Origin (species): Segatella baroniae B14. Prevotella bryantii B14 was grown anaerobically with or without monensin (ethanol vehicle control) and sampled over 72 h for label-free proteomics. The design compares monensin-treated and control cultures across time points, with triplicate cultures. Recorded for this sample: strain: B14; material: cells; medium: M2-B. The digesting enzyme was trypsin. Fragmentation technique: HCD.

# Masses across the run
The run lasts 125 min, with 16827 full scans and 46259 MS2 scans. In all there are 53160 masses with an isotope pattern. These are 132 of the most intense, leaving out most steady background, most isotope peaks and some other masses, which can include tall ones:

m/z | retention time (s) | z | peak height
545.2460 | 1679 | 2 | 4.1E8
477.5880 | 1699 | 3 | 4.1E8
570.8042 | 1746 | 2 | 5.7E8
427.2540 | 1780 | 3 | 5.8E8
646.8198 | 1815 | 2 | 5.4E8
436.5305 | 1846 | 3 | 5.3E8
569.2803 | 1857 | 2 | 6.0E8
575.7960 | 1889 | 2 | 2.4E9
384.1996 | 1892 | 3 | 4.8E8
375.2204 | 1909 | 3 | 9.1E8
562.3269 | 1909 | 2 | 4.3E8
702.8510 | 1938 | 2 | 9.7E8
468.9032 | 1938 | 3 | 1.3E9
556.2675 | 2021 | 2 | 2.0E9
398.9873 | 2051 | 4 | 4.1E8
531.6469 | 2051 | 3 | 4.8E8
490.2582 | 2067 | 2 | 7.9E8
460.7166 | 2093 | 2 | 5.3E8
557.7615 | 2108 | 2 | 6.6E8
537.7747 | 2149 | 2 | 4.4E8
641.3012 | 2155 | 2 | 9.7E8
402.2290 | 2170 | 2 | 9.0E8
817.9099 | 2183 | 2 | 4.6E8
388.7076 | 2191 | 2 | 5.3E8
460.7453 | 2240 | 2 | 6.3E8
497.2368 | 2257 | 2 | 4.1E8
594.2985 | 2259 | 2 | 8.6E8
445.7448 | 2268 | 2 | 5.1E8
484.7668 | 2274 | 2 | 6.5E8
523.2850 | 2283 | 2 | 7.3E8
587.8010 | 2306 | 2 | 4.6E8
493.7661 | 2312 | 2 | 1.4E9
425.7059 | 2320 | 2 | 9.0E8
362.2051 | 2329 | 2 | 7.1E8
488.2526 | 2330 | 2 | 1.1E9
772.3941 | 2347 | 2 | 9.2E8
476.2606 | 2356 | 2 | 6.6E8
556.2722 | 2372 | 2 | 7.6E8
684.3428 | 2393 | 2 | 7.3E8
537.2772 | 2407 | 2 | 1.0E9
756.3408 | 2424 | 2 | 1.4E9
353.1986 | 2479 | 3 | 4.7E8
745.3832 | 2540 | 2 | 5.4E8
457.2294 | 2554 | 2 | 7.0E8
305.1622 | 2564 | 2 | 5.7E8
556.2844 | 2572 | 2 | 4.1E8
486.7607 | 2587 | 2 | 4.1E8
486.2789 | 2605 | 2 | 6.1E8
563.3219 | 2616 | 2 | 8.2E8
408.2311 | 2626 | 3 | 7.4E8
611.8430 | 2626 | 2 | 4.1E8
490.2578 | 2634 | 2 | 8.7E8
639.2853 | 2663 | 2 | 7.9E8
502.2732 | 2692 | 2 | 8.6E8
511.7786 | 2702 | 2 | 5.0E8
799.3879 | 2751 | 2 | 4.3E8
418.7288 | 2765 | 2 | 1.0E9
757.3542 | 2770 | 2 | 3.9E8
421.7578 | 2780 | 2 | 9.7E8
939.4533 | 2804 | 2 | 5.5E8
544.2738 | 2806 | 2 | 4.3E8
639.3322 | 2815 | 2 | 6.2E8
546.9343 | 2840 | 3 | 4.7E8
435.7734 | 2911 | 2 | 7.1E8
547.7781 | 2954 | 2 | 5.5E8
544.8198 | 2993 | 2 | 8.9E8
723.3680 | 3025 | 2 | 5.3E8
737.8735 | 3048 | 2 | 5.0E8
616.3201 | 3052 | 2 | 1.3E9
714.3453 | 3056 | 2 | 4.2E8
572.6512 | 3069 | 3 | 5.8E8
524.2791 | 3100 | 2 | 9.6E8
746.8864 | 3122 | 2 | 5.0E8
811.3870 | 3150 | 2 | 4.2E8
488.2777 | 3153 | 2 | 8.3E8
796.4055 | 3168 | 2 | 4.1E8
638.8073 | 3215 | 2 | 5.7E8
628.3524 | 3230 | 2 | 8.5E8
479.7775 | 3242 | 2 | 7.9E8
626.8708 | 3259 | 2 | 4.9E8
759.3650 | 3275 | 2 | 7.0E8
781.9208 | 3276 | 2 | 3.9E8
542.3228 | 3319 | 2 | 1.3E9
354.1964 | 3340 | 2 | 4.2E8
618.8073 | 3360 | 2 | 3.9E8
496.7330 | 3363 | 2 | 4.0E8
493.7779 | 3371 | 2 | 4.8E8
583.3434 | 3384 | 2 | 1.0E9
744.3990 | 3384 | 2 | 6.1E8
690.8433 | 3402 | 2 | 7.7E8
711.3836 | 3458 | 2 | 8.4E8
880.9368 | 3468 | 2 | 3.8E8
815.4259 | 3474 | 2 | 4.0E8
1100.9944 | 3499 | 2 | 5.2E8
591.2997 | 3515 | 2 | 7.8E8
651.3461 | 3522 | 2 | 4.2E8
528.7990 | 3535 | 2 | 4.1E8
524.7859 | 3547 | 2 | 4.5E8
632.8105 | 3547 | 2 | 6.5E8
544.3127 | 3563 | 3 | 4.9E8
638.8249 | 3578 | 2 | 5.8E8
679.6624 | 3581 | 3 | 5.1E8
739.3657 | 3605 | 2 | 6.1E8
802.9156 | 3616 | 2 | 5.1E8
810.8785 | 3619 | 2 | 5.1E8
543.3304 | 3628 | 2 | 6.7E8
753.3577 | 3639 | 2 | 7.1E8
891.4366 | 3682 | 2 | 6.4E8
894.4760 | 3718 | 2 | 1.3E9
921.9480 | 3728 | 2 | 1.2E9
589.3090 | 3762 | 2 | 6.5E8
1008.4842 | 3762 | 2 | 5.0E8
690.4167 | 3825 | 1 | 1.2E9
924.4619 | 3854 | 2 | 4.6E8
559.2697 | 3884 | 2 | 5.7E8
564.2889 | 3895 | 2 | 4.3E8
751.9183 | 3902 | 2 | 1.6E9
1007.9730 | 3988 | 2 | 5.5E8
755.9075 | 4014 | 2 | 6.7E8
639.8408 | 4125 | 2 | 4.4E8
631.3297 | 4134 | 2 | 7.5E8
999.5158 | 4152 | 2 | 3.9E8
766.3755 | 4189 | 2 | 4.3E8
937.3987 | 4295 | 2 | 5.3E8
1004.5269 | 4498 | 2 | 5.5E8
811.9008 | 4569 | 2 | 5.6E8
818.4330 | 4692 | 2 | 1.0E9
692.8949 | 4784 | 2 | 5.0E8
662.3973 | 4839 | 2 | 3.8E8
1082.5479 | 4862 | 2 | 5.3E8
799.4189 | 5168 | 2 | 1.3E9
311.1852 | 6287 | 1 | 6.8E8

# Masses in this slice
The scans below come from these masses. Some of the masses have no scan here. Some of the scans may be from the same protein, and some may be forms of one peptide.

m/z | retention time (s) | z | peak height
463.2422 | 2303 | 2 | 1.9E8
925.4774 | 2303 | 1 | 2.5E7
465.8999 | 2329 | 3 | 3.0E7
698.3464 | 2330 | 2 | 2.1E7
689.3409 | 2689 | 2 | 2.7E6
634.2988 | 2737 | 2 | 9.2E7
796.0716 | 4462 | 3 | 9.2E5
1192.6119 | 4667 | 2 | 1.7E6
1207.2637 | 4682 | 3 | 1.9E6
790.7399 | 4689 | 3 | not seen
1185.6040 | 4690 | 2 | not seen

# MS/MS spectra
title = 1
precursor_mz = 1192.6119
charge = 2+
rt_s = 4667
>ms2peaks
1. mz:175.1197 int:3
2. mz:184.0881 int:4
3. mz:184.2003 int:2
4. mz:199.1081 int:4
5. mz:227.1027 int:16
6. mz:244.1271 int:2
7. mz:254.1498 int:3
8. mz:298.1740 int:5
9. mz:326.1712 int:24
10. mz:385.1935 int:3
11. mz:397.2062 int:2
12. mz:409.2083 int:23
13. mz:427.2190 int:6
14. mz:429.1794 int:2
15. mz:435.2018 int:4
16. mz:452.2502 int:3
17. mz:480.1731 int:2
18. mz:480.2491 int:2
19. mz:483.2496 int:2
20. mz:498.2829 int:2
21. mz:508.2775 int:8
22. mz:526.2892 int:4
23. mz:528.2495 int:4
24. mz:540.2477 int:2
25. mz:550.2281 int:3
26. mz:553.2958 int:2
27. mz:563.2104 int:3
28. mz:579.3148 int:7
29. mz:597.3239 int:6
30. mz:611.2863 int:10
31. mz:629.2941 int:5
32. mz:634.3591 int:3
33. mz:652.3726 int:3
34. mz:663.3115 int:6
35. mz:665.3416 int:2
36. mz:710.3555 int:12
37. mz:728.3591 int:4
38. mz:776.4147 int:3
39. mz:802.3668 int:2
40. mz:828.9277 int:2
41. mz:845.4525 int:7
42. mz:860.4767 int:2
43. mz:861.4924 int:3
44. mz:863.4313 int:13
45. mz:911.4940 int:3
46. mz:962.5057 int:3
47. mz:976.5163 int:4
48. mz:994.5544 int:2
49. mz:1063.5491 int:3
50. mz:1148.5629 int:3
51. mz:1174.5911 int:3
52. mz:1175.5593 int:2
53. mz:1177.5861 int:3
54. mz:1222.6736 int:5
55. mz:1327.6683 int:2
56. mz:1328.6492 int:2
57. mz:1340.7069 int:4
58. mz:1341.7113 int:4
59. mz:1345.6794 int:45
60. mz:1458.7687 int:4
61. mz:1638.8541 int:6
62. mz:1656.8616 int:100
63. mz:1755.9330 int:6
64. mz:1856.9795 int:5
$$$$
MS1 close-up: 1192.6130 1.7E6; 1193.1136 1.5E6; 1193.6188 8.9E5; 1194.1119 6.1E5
Interpreted peaks: 435.2018 [y4], 550.2281 [y5], 663.3115 [y6], 863.4313 [y8], 962.5057 [y9], 1063.5491 [y10], 1177.5861 [y11], 1345.6794 [y13], 1458.7687 [y14], 1656.8616 [y16], 828.9277 [y16 2+], 1755.9330 [y17], 1856.9795 [y18], 429.1794 [b4], 528.2495 [b5], 629.2941 [b6], 728.3591 [b7], 244.1271 [y3-NH3], 1327.6683 [y13-H2O], 1328.6492 [y13-NH3], 1638.8541 [y16-H2O], 611.2863 [b6-H2O], 710.3555 [b7-H2O], 199.1081 [internal PT], 227.1027 [internal PE], 298.1740 [internal TVP], 326.1712 [internal PEV], 427.2190 [internal PEVT], 526.2892 [internal PEVTV]
Leading candidate: AMPEVTVPTIPANTVSILDC(pam)GGK - 70%
Protein: Exo-poly-alpha-D-galacturonosidase (PBR_0309, D8E084, Segatella baroniae), if the peptide is right

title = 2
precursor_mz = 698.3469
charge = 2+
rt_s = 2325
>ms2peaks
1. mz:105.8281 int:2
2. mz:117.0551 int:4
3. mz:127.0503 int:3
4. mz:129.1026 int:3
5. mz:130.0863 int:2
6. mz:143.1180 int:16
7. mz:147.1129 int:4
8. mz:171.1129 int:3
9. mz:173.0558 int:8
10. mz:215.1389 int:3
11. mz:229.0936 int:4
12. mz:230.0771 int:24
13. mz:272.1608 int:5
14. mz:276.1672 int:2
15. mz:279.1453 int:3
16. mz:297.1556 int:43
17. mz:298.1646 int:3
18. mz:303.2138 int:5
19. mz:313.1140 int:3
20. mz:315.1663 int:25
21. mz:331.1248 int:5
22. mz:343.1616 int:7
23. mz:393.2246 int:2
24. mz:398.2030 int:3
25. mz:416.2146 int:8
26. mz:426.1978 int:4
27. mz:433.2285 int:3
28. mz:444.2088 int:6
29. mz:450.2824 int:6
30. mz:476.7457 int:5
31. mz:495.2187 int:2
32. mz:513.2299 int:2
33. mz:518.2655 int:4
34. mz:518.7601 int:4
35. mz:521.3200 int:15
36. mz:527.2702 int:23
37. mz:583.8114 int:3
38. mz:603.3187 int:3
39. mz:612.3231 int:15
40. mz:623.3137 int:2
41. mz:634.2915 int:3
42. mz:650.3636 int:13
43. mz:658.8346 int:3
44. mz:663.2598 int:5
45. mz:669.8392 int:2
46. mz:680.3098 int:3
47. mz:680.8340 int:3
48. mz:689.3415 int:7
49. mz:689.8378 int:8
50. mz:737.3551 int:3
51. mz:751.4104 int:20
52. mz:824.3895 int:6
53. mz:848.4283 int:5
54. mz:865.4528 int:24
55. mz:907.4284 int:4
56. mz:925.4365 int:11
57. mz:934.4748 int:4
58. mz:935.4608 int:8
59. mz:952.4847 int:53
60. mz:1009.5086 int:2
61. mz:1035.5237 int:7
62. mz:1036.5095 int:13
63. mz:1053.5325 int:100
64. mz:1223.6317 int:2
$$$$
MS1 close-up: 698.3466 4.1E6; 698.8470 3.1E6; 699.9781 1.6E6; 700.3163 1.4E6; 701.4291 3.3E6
Interpreted peaks: 147.1129 [y1], 303.2138 [y2], 450.2824 [y3], 521.3200 [y4], 650.3636 [y5], 751.4104 [y6], 865.4528 [y7], 433.2285 [y7 2+], 952.4847 [y8], 476.7457 [y8 2+], 1053.5325 [y9], 527.2702 [y9 2+], 583.8114 [y10 2+], 1223.6317 [y11], 612.3231 [y11 2+], 669.8392 [y12 2+], 173.0558 [b2], 230.0771 [b3], 343.1616 [b4], 444.2088 [b5], 129.1026 [y1-H2O], 130.0863 [y1-NH3], 848.4283 [y7-NH3], 934.4748 [y8-H2O], 935.4608 [y8-NH3], 1035.5237 [y9-H2O], 1036.5095 [y9-NH3], 518.2655 [y9-H2O 2+], 518.7601 [y9-NH3 2+], 603.3187 [y11-H2O 2+], 426.1978 [b5-H2O], 513.2299 [b6-H2O], 315.1663 [a4], 416.2146 [a5], 689.3415 [p-H2O 2+], 689.8378 [p-NH3 2+], 143.1180 [internal GI-CO], 171.1129 [internal GI], 215.1389 [internal IT], 272.1608 [internal GIT]
Leading candidate: GDGITSNTEAFRK - 99%
Protein: Exo-poly-alpha-D-galacturonosidase (PBR_0309, D8E084, Segatella baroniae)

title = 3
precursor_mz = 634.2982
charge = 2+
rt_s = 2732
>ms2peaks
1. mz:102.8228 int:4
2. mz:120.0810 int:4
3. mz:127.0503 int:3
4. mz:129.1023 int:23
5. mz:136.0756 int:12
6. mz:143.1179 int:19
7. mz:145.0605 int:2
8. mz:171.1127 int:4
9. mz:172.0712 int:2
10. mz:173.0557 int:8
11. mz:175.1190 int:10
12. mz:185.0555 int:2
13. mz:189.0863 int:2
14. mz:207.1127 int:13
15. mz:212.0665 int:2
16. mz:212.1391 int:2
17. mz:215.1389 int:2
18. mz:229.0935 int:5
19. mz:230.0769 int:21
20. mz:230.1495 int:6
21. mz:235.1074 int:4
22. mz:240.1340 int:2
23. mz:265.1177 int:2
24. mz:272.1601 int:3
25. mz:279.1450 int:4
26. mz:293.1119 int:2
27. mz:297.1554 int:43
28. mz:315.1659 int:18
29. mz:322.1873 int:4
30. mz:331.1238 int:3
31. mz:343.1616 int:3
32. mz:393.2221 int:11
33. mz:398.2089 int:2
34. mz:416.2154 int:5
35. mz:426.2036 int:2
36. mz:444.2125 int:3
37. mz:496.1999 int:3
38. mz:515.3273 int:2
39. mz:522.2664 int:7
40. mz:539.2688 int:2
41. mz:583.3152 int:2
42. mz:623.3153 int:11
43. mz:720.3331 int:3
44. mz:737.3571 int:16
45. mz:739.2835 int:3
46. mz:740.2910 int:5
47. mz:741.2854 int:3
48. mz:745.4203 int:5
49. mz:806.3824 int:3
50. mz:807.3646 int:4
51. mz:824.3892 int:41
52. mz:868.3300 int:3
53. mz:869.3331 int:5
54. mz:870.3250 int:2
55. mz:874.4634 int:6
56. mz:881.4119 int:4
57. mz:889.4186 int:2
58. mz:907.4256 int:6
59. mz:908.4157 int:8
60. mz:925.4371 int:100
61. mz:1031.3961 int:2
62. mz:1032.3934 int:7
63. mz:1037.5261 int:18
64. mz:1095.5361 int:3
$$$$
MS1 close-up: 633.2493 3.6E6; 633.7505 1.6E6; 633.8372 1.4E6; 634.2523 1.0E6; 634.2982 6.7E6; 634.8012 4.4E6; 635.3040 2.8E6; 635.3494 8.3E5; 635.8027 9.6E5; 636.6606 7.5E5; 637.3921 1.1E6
Relative to scan 2, the neutral mass is about 128.10 Da lighter. Recurring here: scan 2's b2, b3, b4 and b5. Moved by the same mass: that scan's y2 to 175.1190 (y1 here), y3 to 322.1873 (y2 here), y4 to 393.2221 (y3 here), y5 to 522.2664 (y4 here), y6 to 623.3153 (y5 here).
Interpreted peaks: 175.1190 [y1], 322.1873 [y2], 393.2221 [y3], 522.2664 [y4], 623.3153 [y5], 737.3571 [y6], 824.3892 [y7], 925.4371 [y8], 1095.5361 [y10], 173.0557 [b2], 230.0769 [b3], 343.1616 [b4], 444.2125 [b5], 720.3331 [y6-NH3], 806.3824 [y7-H2O], 807.3646 [y7-NH3], 907.4256 [y8-H2O], 908.4157 [y8-NH3], 539.2688 [y10-H2O 2+], 212.0665 [b3-H2O], 145.0605 [a2], 315.1659 [a4], 416.2154 [a5], 143.1179 [internal GI-CO], 171.1127 [internal GI], 189.0863 [internal TS], 215.1389 [internal IT], 272.1601 [internal GIT], 120.0810 [Imm-F]
Leading candidate: GDGITSNTEAFR - 99%
Protein: Exo-poly-alpha-D-galacturonosidase (PBR_0309, D8E084, Segatella baroniae)
Probably co-isolated: TKYETELNLR, charge 2, m/z 633.84; its peaks: 230.1495 [b2], 515.3273 [y4], 745.4203 [y6], 874.4634 [y7], 1037.5261 [y8]

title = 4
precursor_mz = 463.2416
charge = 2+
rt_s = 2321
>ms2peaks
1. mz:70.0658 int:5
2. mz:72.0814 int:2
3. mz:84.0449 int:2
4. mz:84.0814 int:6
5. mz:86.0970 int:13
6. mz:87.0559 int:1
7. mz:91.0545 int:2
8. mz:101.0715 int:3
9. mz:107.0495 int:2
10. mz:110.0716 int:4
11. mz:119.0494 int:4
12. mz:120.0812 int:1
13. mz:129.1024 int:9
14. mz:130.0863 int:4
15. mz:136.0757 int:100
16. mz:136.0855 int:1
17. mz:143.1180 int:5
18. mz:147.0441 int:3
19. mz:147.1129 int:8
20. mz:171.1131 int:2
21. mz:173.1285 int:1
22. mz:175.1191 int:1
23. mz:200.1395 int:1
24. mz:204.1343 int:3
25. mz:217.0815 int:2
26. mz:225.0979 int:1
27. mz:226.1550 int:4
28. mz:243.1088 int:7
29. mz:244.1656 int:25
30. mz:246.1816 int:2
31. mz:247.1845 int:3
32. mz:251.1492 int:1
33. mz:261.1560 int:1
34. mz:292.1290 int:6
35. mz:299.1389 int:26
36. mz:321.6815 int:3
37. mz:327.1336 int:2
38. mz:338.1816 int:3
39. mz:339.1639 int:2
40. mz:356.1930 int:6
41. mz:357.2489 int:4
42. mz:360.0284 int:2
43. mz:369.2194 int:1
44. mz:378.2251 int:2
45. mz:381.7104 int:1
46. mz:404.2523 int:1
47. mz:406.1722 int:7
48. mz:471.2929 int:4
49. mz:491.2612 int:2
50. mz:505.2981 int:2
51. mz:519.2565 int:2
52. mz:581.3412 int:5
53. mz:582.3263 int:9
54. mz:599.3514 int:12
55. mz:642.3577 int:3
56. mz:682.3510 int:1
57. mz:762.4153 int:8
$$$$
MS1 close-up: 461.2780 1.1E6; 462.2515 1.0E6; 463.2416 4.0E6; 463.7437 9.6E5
Interpreted peaks: 147.1129 [y1], 244.1656 [y2], 357.2489 [y3], 471.2929 [y4], 599.3514 [y5], 762.4153 [y6], 381.7104 [y6 2+], 327.1336 [b2], 129.1024 [y1-H2O], 130.0863 [y1-NH3], 226.1550 [y2-H2O], 582.3263 [y5-NH3], 299.1389 [a2], 243.1088 [internal QN], 292.1290 [internal YQ], 356.1930 [internal QNL], 406.1722 [internal YQN], 519.2565 [internal YQNL], 70.0658 [Imm-P], 84.0449 [Imm-Q-NH3], 84.0814 [Imm-K-NH3], 86.0970 [Imm-L/I], 87.0559 [Imm-N], 101.0715 [Imm-Q], 136.0757 [Imm-Y]
Leading candidate: YYQNLPK - 99%
Protein: Exo-poly-alpha-D-galacturonosidase (PBR_0309, D8E084, Segatella baroniae)

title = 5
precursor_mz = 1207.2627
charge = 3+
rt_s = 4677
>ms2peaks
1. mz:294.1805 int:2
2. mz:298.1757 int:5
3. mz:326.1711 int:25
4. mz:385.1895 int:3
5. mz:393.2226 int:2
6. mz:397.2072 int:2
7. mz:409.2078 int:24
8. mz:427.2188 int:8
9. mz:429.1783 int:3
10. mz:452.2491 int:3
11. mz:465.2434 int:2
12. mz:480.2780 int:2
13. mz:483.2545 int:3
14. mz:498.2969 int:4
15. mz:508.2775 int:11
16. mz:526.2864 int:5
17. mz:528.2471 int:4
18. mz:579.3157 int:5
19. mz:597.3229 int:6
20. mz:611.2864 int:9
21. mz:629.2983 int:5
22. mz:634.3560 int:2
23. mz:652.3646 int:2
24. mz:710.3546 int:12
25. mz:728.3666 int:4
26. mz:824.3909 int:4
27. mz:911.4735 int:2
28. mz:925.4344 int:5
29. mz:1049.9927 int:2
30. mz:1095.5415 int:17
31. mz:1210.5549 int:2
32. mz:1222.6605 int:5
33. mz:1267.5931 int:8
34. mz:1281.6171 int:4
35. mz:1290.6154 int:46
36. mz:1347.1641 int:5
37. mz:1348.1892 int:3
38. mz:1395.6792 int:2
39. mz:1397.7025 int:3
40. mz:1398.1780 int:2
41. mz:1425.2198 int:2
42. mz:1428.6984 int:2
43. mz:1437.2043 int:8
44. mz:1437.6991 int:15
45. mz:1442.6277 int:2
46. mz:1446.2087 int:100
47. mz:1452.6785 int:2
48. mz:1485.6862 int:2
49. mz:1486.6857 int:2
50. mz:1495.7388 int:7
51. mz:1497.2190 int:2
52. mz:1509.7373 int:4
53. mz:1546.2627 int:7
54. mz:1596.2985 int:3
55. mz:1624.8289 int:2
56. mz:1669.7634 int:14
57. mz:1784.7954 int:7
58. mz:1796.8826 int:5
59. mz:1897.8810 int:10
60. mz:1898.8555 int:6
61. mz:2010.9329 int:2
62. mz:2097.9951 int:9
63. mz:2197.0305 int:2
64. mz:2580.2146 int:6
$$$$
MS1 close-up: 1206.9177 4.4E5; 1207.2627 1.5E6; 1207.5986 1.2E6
Interpreted peaks: 393.2226 [y3], 824.3909 [y7], 925.4344 [y8], 1095.5415 [y10], 1210.5549 [y11], 1267.5931 [y12], 1395.6792 [y13], 1509.7373 [y15], 1669.7634 [y16], 1784.7954 [y17], 1897.8810 [y18], 2010.9329 [y19], 2097.9951 [y20], 2197.0305 [y21], 2580.2146 [y25], 1290.6154 [y25 2+], 1347.1641 [y26 2+], 1397.7025 [y27 2+], 1446.2087 [y28 2+], 1495.7388 [y29 2+], 1546.2627 [y30 2+], 429.1783 [b4], 528.2471 [b5], 629.2983 [b6], 728.3666 [b7], 1398.1780 [b28 2+], 1281.6171 [y25-H2O 2+], 1437.2043 [y28-H2O 2+], 1437.6991 [y28-NH3 2+], 611.2864 [b6-H2O], 710.3546 [b7-H2O], 298.1757 [internal TVP], 326.1711 [internal PEV], 427.2188 [internal PEVT], 480.2780 [internal PTIPA], 483.2545 [internal PANTV], 526.2864 [internal PEVTV]
Leading candidate: AMPEVTVPTIPANTVSILDC(cam)GGKGDGITSNTEAFR at M+1 - 99%
Protein: Exo-poly-alpha-D-galacturonosidase (PBR_0309, D8E084, Segatella baroniae)

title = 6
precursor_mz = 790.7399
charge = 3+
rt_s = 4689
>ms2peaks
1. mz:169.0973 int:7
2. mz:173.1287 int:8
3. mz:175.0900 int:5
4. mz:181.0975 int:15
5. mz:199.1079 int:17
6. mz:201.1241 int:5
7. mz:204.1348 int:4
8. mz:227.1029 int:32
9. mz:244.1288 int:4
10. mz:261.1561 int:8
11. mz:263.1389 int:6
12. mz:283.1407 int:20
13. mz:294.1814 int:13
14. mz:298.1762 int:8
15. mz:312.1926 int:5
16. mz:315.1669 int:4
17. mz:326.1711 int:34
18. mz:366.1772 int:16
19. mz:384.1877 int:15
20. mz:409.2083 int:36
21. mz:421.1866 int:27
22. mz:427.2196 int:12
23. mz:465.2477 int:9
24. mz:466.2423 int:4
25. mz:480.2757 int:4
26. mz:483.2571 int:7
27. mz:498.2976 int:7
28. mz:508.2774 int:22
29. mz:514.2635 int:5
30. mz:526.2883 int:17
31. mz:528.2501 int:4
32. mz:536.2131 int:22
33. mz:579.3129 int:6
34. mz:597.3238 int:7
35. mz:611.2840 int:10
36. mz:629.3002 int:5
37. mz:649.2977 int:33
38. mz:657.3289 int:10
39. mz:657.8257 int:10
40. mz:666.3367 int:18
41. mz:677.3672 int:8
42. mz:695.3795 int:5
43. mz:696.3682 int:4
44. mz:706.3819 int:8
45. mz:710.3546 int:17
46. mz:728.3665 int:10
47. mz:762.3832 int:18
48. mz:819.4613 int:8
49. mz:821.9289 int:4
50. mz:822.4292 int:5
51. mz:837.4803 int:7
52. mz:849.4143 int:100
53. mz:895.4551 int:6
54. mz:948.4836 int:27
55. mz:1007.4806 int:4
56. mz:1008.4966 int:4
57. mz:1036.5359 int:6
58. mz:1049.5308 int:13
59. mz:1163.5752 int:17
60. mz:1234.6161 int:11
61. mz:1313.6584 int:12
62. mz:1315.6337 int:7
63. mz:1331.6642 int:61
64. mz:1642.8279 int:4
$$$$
Interpreted peaks: 204.1348 [y2], 261.1561 [y3], 421.1866 [y4], 536.2131 [y5], 649.2977 [y6], 762.3832 [y7], 849.4143 [y8], 948.4836 [y9], 1049.5308 [y10], 1163.5752 [y11], 1234.6161 [y12], 1331.6642 [y13], 666.3367 [y13 2+], 821.9289 [y16 2+], 528.2501 [b5], 629.3002 [b6], 728.3665 [b7], 244.1288 [y3-NH3], 1313.6584 [y13-H2O], 657.3289 [y13-H2O 2+], 657.8257 [y13-NH3 2+], 611.2840 [b6-H2O], 710.3546 [b7-H2O], 175.0900 [a2], 169.0973 [internal PA], 173.1287 [internal VT-CO], 181.0975 [internal PT-H2O], 199.1079 [internal PT], 201.1241 [internal VT], 227.1029 [internal PE], 283.1407 [internal PAN], 294.1814 [internal PTI-H2O], 298.1762 [internal TVP], 312.1926 [internal PTI], 315.1669 [internal NTV], 326.1711 [internal PEV], 384.1877 [internal PANT], 427.2196 [internal PEVT], 483.2571 [internal PANTV], 526.2883 [internal PEVTV], 822.4292 [y16 2+ isotope]
Leading candidate: AMPEVTVPTIPANTVSILDC(cam)GGK - 99%
Protein: Exo-poly-alpha-D-galacturonosidase (PBR_0309, D8E084, Segatella baroniae)

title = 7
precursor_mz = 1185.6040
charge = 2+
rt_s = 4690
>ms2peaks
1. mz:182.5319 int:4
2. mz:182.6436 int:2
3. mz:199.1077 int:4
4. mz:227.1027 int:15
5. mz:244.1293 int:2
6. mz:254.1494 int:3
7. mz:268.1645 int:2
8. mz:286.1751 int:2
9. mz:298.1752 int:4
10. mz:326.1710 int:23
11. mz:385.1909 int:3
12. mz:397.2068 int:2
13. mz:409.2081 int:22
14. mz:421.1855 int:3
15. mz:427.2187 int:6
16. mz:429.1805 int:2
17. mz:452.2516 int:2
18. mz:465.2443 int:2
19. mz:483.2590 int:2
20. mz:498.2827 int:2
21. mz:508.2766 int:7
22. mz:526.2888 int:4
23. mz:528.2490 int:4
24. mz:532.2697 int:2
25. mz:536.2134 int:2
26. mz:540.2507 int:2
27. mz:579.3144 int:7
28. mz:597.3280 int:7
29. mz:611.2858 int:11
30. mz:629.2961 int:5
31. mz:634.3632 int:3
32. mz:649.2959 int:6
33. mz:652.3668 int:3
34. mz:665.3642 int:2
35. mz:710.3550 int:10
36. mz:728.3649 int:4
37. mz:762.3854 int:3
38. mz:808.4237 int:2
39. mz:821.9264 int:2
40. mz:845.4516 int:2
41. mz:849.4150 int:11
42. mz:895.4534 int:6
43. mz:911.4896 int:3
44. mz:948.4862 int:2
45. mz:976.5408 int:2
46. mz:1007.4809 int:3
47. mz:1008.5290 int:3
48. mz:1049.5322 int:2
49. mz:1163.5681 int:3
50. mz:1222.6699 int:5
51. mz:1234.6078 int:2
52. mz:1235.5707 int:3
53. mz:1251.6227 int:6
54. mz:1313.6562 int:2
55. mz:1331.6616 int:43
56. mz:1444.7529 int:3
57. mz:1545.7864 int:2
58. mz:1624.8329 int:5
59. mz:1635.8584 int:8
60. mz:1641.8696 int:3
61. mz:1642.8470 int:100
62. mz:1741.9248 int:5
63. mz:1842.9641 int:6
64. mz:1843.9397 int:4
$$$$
The same neutral mass as scan 6, at another charge and at about the same time. Shared peaks include scan 6's y7, y8, y9, y10, y11, y12, y13 and y16 2+.
Interpreted peaks: 421.1855 [y4], 536.2134 [y5], 649.2959 [y6], 762.3854 [y7], 849.4150 [y8], 948.4862 [y9], 1049.5322 [y10], 1163.5681 [y11], 1234.6078 [y12], 1331.6616 [y13], 1444.7529 [y14], 1545.7864 [y15], 1642.8470 [y16], 821.9264 [y16 2+], 1741.9248 [y17], 1842.9641 [y18], 429.1805 [b4], 528.2490 [b5], 629.2961 [b6], 728.3649 [b7], 244.1293 [y3-NH3], 1313.6562 [y13-H2O], 1624.8329 [y16-H2O], 611.2858 [b6-H2O], 710.3550 [b7-H2O], 199.1077 [internal PT], 227.1027 [internal PE], 298.1752 [internal TVP], 326.1710 [internal PEV], 427.2187 [internal PEVT], 483.2590 [internal PANTV], 526.2888 [internal PEVTV]
Leading candidate: AMPEVTVPTIPANTVSILDC(cam)GGK - 99%
Protein: Exo-poly-alpha-D-galacturonosidase (PBR_0309, D8E084, Segatella baroniae)

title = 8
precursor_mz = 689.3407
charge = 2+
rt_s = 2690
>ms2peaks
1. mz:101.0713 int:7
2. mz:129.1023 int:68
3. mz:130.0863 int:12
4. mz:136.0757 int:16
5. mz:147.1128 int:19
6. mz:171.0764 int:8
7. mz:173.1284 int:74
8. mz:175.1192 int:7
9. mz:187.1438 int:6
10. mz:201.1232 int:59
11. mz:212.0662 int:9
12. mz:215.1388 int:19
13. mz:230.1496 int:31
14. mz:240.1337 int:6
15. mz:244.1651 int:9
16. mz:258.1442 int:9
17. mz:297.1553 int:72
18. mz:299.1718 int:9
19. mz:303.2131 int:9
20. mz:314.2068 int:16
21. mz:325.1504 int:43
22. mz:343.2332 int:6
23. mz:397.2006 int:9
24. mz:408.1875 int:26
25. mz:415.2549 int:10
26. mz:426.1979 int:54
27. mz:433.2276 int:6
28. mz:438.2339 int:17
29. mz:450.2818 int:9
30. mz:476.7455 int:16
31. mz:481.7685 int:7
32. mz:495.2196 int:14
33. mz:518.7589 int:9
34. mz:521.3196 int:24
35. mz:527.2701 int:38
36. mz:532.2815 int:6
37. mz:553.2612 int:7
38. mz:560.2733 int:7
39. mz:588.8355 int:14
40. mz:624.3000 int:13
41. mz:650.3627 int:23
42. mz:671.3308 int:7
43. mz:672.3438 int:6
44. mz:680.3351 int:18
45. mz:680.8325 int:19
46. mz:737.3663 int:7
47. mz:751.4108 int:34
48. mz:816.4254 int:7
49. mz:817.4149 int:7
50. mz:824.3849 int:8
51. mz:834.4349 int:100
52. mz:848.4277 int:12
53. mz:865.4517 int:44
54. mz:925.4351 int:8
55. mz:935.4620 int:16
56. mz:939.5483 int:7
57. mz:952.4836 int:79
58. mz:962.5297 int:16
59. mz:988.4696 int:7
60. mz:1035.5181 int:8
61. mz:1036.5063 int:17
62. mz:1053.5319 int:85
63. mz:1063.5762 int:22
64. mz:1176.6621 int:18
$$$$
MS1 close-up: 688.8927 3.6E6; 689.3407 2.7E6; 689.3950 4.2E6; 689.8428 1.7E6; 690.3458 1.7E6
Against scan 2, the neutral mass is about 18.01 Da lighter. Shared peaks include that scan's y5, y6, y7, y7 2+, y8, y8 2+, y9 and y9 2+. Moved by the same mass: that scan's b3 to 212.0662, b4 to 325.1504, b5 to 426.1979.
Interpreted peaks: 147.1128 [y1], 303.2131 [y2], 450.2818 [y3], 521.3196 [y4], 650.3627 [y5], 751.4108 [y6], 865.4517 [y7], 433.2276 [y7 2+], 952.4836 [y8], 476.7455 [y8 2+], 1053.5319 [y9], 527.2701 [y9 2+], 212.0662 [b3], 325.1504 [b4], 426.1979 [b5], 129.1023 [y1-H2O], 130.0863 [y1-NH3], 848.4277 [y7-NH3], 935.4620 [y8-NH3], 1035.5181 [y9-H2O], 1036.5063 [y9-NH3], 518.7589 [y9-NH3 2+], 408.1875 [b5-H2O], 495.2196 [b6-H2O], 297.1553 [a4], 680.3351 [p-H2O 2+], 680.8325 [p-NH3 2+], 187.1438 [internal IT-CO], 215.1388 [internal IT]
Leading candidate: GD(-h2o)GITSNTEAFRK - 85%
Protein: Exo-poly-alpha-D-galacturonosidase (PBR_0309, D8E084, Segatella baroniae)

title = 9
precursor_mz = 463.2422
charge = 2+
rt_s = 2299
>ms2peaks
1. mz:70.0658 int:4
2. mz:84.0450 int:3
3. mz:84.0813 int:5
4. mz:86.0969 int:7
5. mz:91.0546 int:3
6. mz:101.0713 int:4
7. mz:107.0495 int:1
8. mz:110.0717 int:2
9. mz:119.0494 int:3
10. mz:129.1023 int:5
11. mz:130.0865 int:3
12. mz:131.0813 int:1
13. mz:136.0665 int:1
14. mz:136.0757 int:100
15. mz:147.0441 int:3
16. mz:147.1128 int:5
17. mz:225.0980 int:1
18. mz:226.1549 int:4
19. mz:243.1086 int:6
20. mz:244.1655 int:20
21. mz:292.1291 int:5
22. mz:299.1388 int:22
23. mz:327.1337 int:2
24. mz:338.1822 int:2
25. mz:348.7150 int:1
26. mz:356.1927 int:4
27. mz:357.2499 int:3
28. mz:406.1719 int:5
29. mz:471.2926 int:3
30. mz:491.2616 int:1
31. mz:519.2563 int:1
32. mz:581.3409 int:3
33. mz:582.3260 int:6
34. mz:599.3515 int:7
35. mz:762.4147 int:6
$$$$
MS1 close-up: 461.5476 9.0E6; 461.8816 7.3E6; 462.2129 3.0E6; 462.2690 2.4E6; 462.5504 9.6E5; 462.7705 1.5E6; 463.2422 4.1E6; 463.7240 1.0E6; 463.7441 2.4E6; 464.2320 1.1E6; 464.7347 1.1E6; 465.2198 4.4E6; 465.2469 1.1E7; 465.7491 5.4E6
The same precursor as scan 4 and at about the same time. Shared peaks include that scan's b2, y1, y2, y3, y4, y5 and y6.
Interpreted peaks: 147.1128 [y1], 244.1655 [y2], 357.2499 [y3], 471.2926 [y4], 599.3515 [y5], 762.4147 [y6], 327.1337 [b2], 129.1023 [y1-H2O], 130.0865 [y1-NH3], 226.1549 [y2-H2O], 582.3260 [y5-NH3], 299.1388 [a2], 243.1086 [internal QN], 292.1291 [internal YQ], 356.1927 [internal QNL], 406.1719 [internal YQN], 519.2563 [internal YQNL], 70.0658 [Imm-P], 84.0450 [Imm-Q-NH3], 84.0813 [Imm-K-NH3], 86.0969 [Imm-L/I], 101.0713 [Imm-Q], 136.0757 [Imm-Y]
Leading candidate: YYQNLPK - 99%
Protein: Exo-poly-alpha-D-galacturonosidase (PBR_0309, D8E084, Segatella baroniae)

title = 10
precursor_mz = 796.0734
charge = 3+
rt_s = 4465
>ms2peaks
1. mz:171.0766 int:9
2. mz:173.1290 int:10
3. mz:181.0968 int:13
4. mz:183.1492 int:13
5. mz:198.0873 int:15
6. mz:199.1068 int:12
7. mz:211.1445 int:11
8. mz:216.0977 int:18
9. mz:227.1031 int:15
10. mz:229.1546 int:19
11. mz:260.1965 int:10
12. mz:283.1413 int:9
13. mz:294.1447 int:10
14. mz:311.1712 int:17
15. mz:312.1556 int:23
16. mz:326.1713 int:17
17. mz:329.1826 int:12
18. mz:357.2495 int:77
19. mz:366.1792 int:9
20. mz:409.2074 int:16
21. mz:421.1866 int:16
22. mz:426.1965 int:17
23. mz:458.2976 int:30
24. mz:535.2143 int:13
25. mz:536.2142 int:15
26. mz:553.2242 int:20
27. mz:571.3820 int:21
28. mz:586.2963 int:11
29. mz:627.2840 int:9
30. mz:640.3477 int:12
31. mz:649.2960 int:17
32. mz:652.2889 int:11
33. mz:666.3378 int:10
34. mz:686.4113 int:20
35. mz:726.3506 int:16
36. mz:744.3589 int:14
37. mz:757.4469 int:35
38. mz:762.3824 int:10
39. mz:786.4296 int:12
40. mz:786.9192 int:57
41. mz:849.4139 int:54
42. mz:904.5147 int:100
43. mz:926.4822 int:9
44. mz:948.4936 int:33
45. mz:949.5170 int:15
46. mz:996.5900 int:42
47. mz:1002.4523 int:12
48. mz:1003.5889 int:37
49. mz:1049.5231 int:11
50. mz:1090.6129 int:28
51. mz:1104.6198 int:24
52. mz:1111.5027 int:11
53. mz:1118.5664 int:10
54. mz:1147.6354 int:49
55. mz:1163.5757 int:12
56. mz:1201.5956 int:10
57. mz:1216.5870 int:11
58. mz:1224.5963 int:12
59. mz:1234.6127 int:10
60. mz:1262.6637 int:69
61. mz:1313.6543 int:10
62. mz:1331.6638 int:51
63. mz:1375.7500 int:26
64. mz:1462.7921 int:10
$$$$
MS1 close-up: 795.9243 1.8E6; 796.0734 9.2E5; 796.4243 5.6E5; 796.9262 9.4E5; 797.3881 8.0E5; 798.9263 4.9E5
Against scan 6, the neutral mass is about 16.00 Da heavier. Shared peaks include scan 6's y6, y7, y8, y10, y11, y12, y13 and y13 2+. Shifted by that mass: that scan's b7 to 744.3589.
Interpreted peaks: 421.1866 [y4], 536.2142 [y5], 649.2960 [y6], 762.3824 [y7], 849.4139 [y8], 1049.5231 [y10], 1163.5757 [y11], 1234.6127 [y12], 1331.6638 [y13], 666.3378 [y13 2+], 744.3589 [b7], 1313.6543 [y13-H2O], 627.2840 [b6-H2O], 726.3506 [b7-H2O], 283.1413 [internal PAN], 326.1713 [internal PEV]
Leading candidate: AM(ox)PEVTVPTIPANTVSILDC(cam)GGK - 99%
Protein: Exo-poly-alpha-D-galacturonosidase (PBR_0309, D8E084, Segatella baroniae)

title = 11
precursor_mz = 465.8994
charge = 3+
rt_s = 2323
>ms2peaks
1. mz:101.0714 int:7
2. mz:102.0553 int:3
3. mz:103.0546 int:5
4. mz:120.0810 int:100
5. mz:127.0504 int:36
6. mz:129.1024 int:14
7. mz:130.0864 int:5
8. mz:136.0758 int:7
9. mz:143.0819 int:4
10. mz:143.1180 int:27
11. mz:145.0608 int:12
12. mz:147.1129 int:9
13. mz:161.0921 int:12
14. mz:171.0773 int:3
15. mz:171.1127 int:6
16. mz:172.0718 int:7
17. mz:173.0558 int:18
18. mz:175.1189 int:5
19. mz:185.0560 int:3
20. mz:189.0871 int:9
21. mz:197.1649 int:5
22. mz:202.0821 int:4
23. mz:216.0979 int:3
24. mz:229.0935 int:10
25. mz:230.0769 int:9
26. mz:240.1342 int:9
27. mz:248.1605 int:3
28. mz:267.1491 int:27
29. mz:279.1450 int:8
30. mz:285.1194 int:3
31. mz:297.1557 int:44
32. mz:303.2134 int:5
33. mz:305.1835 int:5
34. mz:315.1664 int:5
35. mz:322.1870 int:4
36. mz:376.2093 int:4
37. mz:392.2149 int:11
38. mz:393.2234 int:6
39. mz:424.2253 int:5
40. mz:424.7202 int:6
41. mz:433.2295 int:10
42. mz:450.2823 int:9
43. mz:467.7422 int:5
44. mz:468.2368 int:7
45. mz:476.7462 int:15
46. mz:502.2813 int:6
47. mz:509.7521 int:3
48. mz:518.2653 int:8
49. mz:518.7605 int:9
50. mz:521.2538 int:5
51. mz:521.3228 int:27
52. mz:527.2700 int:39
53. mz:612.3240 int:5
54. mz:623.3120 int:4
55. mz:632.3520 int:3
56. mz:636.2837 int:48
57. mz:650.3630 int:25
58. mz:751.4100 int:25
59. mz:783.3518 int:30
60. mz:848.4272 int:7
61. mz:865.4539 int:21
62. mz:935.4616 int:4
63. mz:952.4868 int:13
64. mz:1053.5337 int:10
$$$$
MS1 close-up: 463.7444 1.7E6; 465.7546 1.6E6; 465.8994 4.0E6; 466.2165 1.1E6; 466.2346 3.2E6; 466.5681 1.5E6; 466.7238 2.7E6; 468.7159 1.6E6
The same neutral mass as scan 2, at another charge and at about the same time. Recurring here: that scan's y6, y7, y7 2+, y8, y8 2+, y9, y9 2+ and y11 2+.
Interpreted peaks: 147.1129 [y1], 303.2134 [y2], 450.2823 [y3], 521.3228 [y4], 650.3630 [y5], 751.4100 [y6], 376.2093 [y6 2+], 865.4539 [y7], 433.2295 [y7 2+], 952.4868 [y8], 476.7462 [y8 2+], 1053.5337 [y9], 527.2700 [y9 2+], 612.3240 [y11 2+], 173.0558 [b2], 230.0769 [b3], 129.1024 [y1-H2O], 130.0864 [y1-NH3], 632.3520 [y5-H2O], 848.4272 [y7-NH3], 424.2253 [y7-H2O 2+], 424.7202 [y7-NH3 2+], 935.4616 [y8-NH3], 467.7422 [y8-H2O 2+], 468.2368 [y8-NH3 2+], 518.2653 [y9-H2O 2+], 518.7605 [y9-NH3 2+], 145.0608 [a2], 202.0821 [a3], 143.1180 [internal GI-CO], 161.0921 [internal TS-CO], 171.0773 [internal TS-H2O], 171.1127 [internal GI], 189.0871 [internal TS], 216.0979 [internal NT], 102.0553 [Imm-E], 120.0810 [Imm-F]
Leading candidate: GDGITSNTEAFRK - 99%
Protein: Exo-poly-alpha-D-galacturonosidase (PBR_0309, D8E084, Segatella baroniae)
Probably co-isolated: FFDESGTK, charge 2, m/z 465.71; its peaks: 248.1605 [y2], 305.1835 [y3], 392.2149 [y4], 521.2538 [y5], 636.2837 [y6], 783.3518 [y7]

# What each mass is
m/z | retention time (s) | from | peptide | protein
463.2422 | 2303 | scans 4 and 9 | YYQNLPK | Exo-poly-alpha-D-galacturonosidase (D8E084)
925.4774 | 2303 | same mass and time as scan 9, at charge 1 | YYQNLPK | Exo-poly-alpha-D-galacturonosidase (D8E084)
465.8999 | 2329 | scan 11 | GDGITSNTEAFRK | Exo-poly-alpha-D-galacturonosidase (D8E084)
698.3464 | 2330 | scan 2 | GDGITSNTEAFRK | Exo-poly-alpha-D-galacturonosidase (D8E084)
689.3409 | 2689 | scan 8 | GD(-h2o)GITSNTEAFRK | Exo-poly-alpha-D-galacturonosidase (D8E084)
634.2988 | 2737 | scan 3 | GDGITSNTEAFR | Exo-poly-alpha-D-galacturonosidase (D8E084)
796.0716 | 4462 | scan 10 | AM(ox)PEVTVPTIPANTVSILDC(cam)GGK | Exo-poly-alpha-D-galacturonosidase (D8E084)
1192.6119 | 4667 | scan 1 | AMPEVTVPTIPANTVSILDC(pam)GGK (uncertain) | Exo-poly-alpha-D-galacturonosidase (D8E084), if the peptide is right
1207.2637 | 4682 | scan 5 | AMPEVTVPTIPANTVSILDC(cam)GGKGDGITSNTEAFR at M+1 | Exo-poly-alpha-D-galacturonosidase (D8E084)
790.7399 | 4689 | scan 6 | AMPEVTVPTIPANTVSILDC(cam)GGK | Exo-poly-alpha-D-galacturonosidase (D8E084)
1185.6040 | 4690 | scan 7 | AMPEVTVPTIPANTVSILDC(cam)GGK | Exo-poly-alpha-D-galacturonosidase (D8E084)

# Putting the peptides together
- Scans 2, 3, 4, 5, 6, 7, 8, 9, 10 and 11: 5 peptides of Exo-poly-alpha-D-galacturonosidase (PBR_0309, D8E084, Segatella baroniae). These scans cover residues 26-68 of its 466 residues. Scan 1 may belong here too.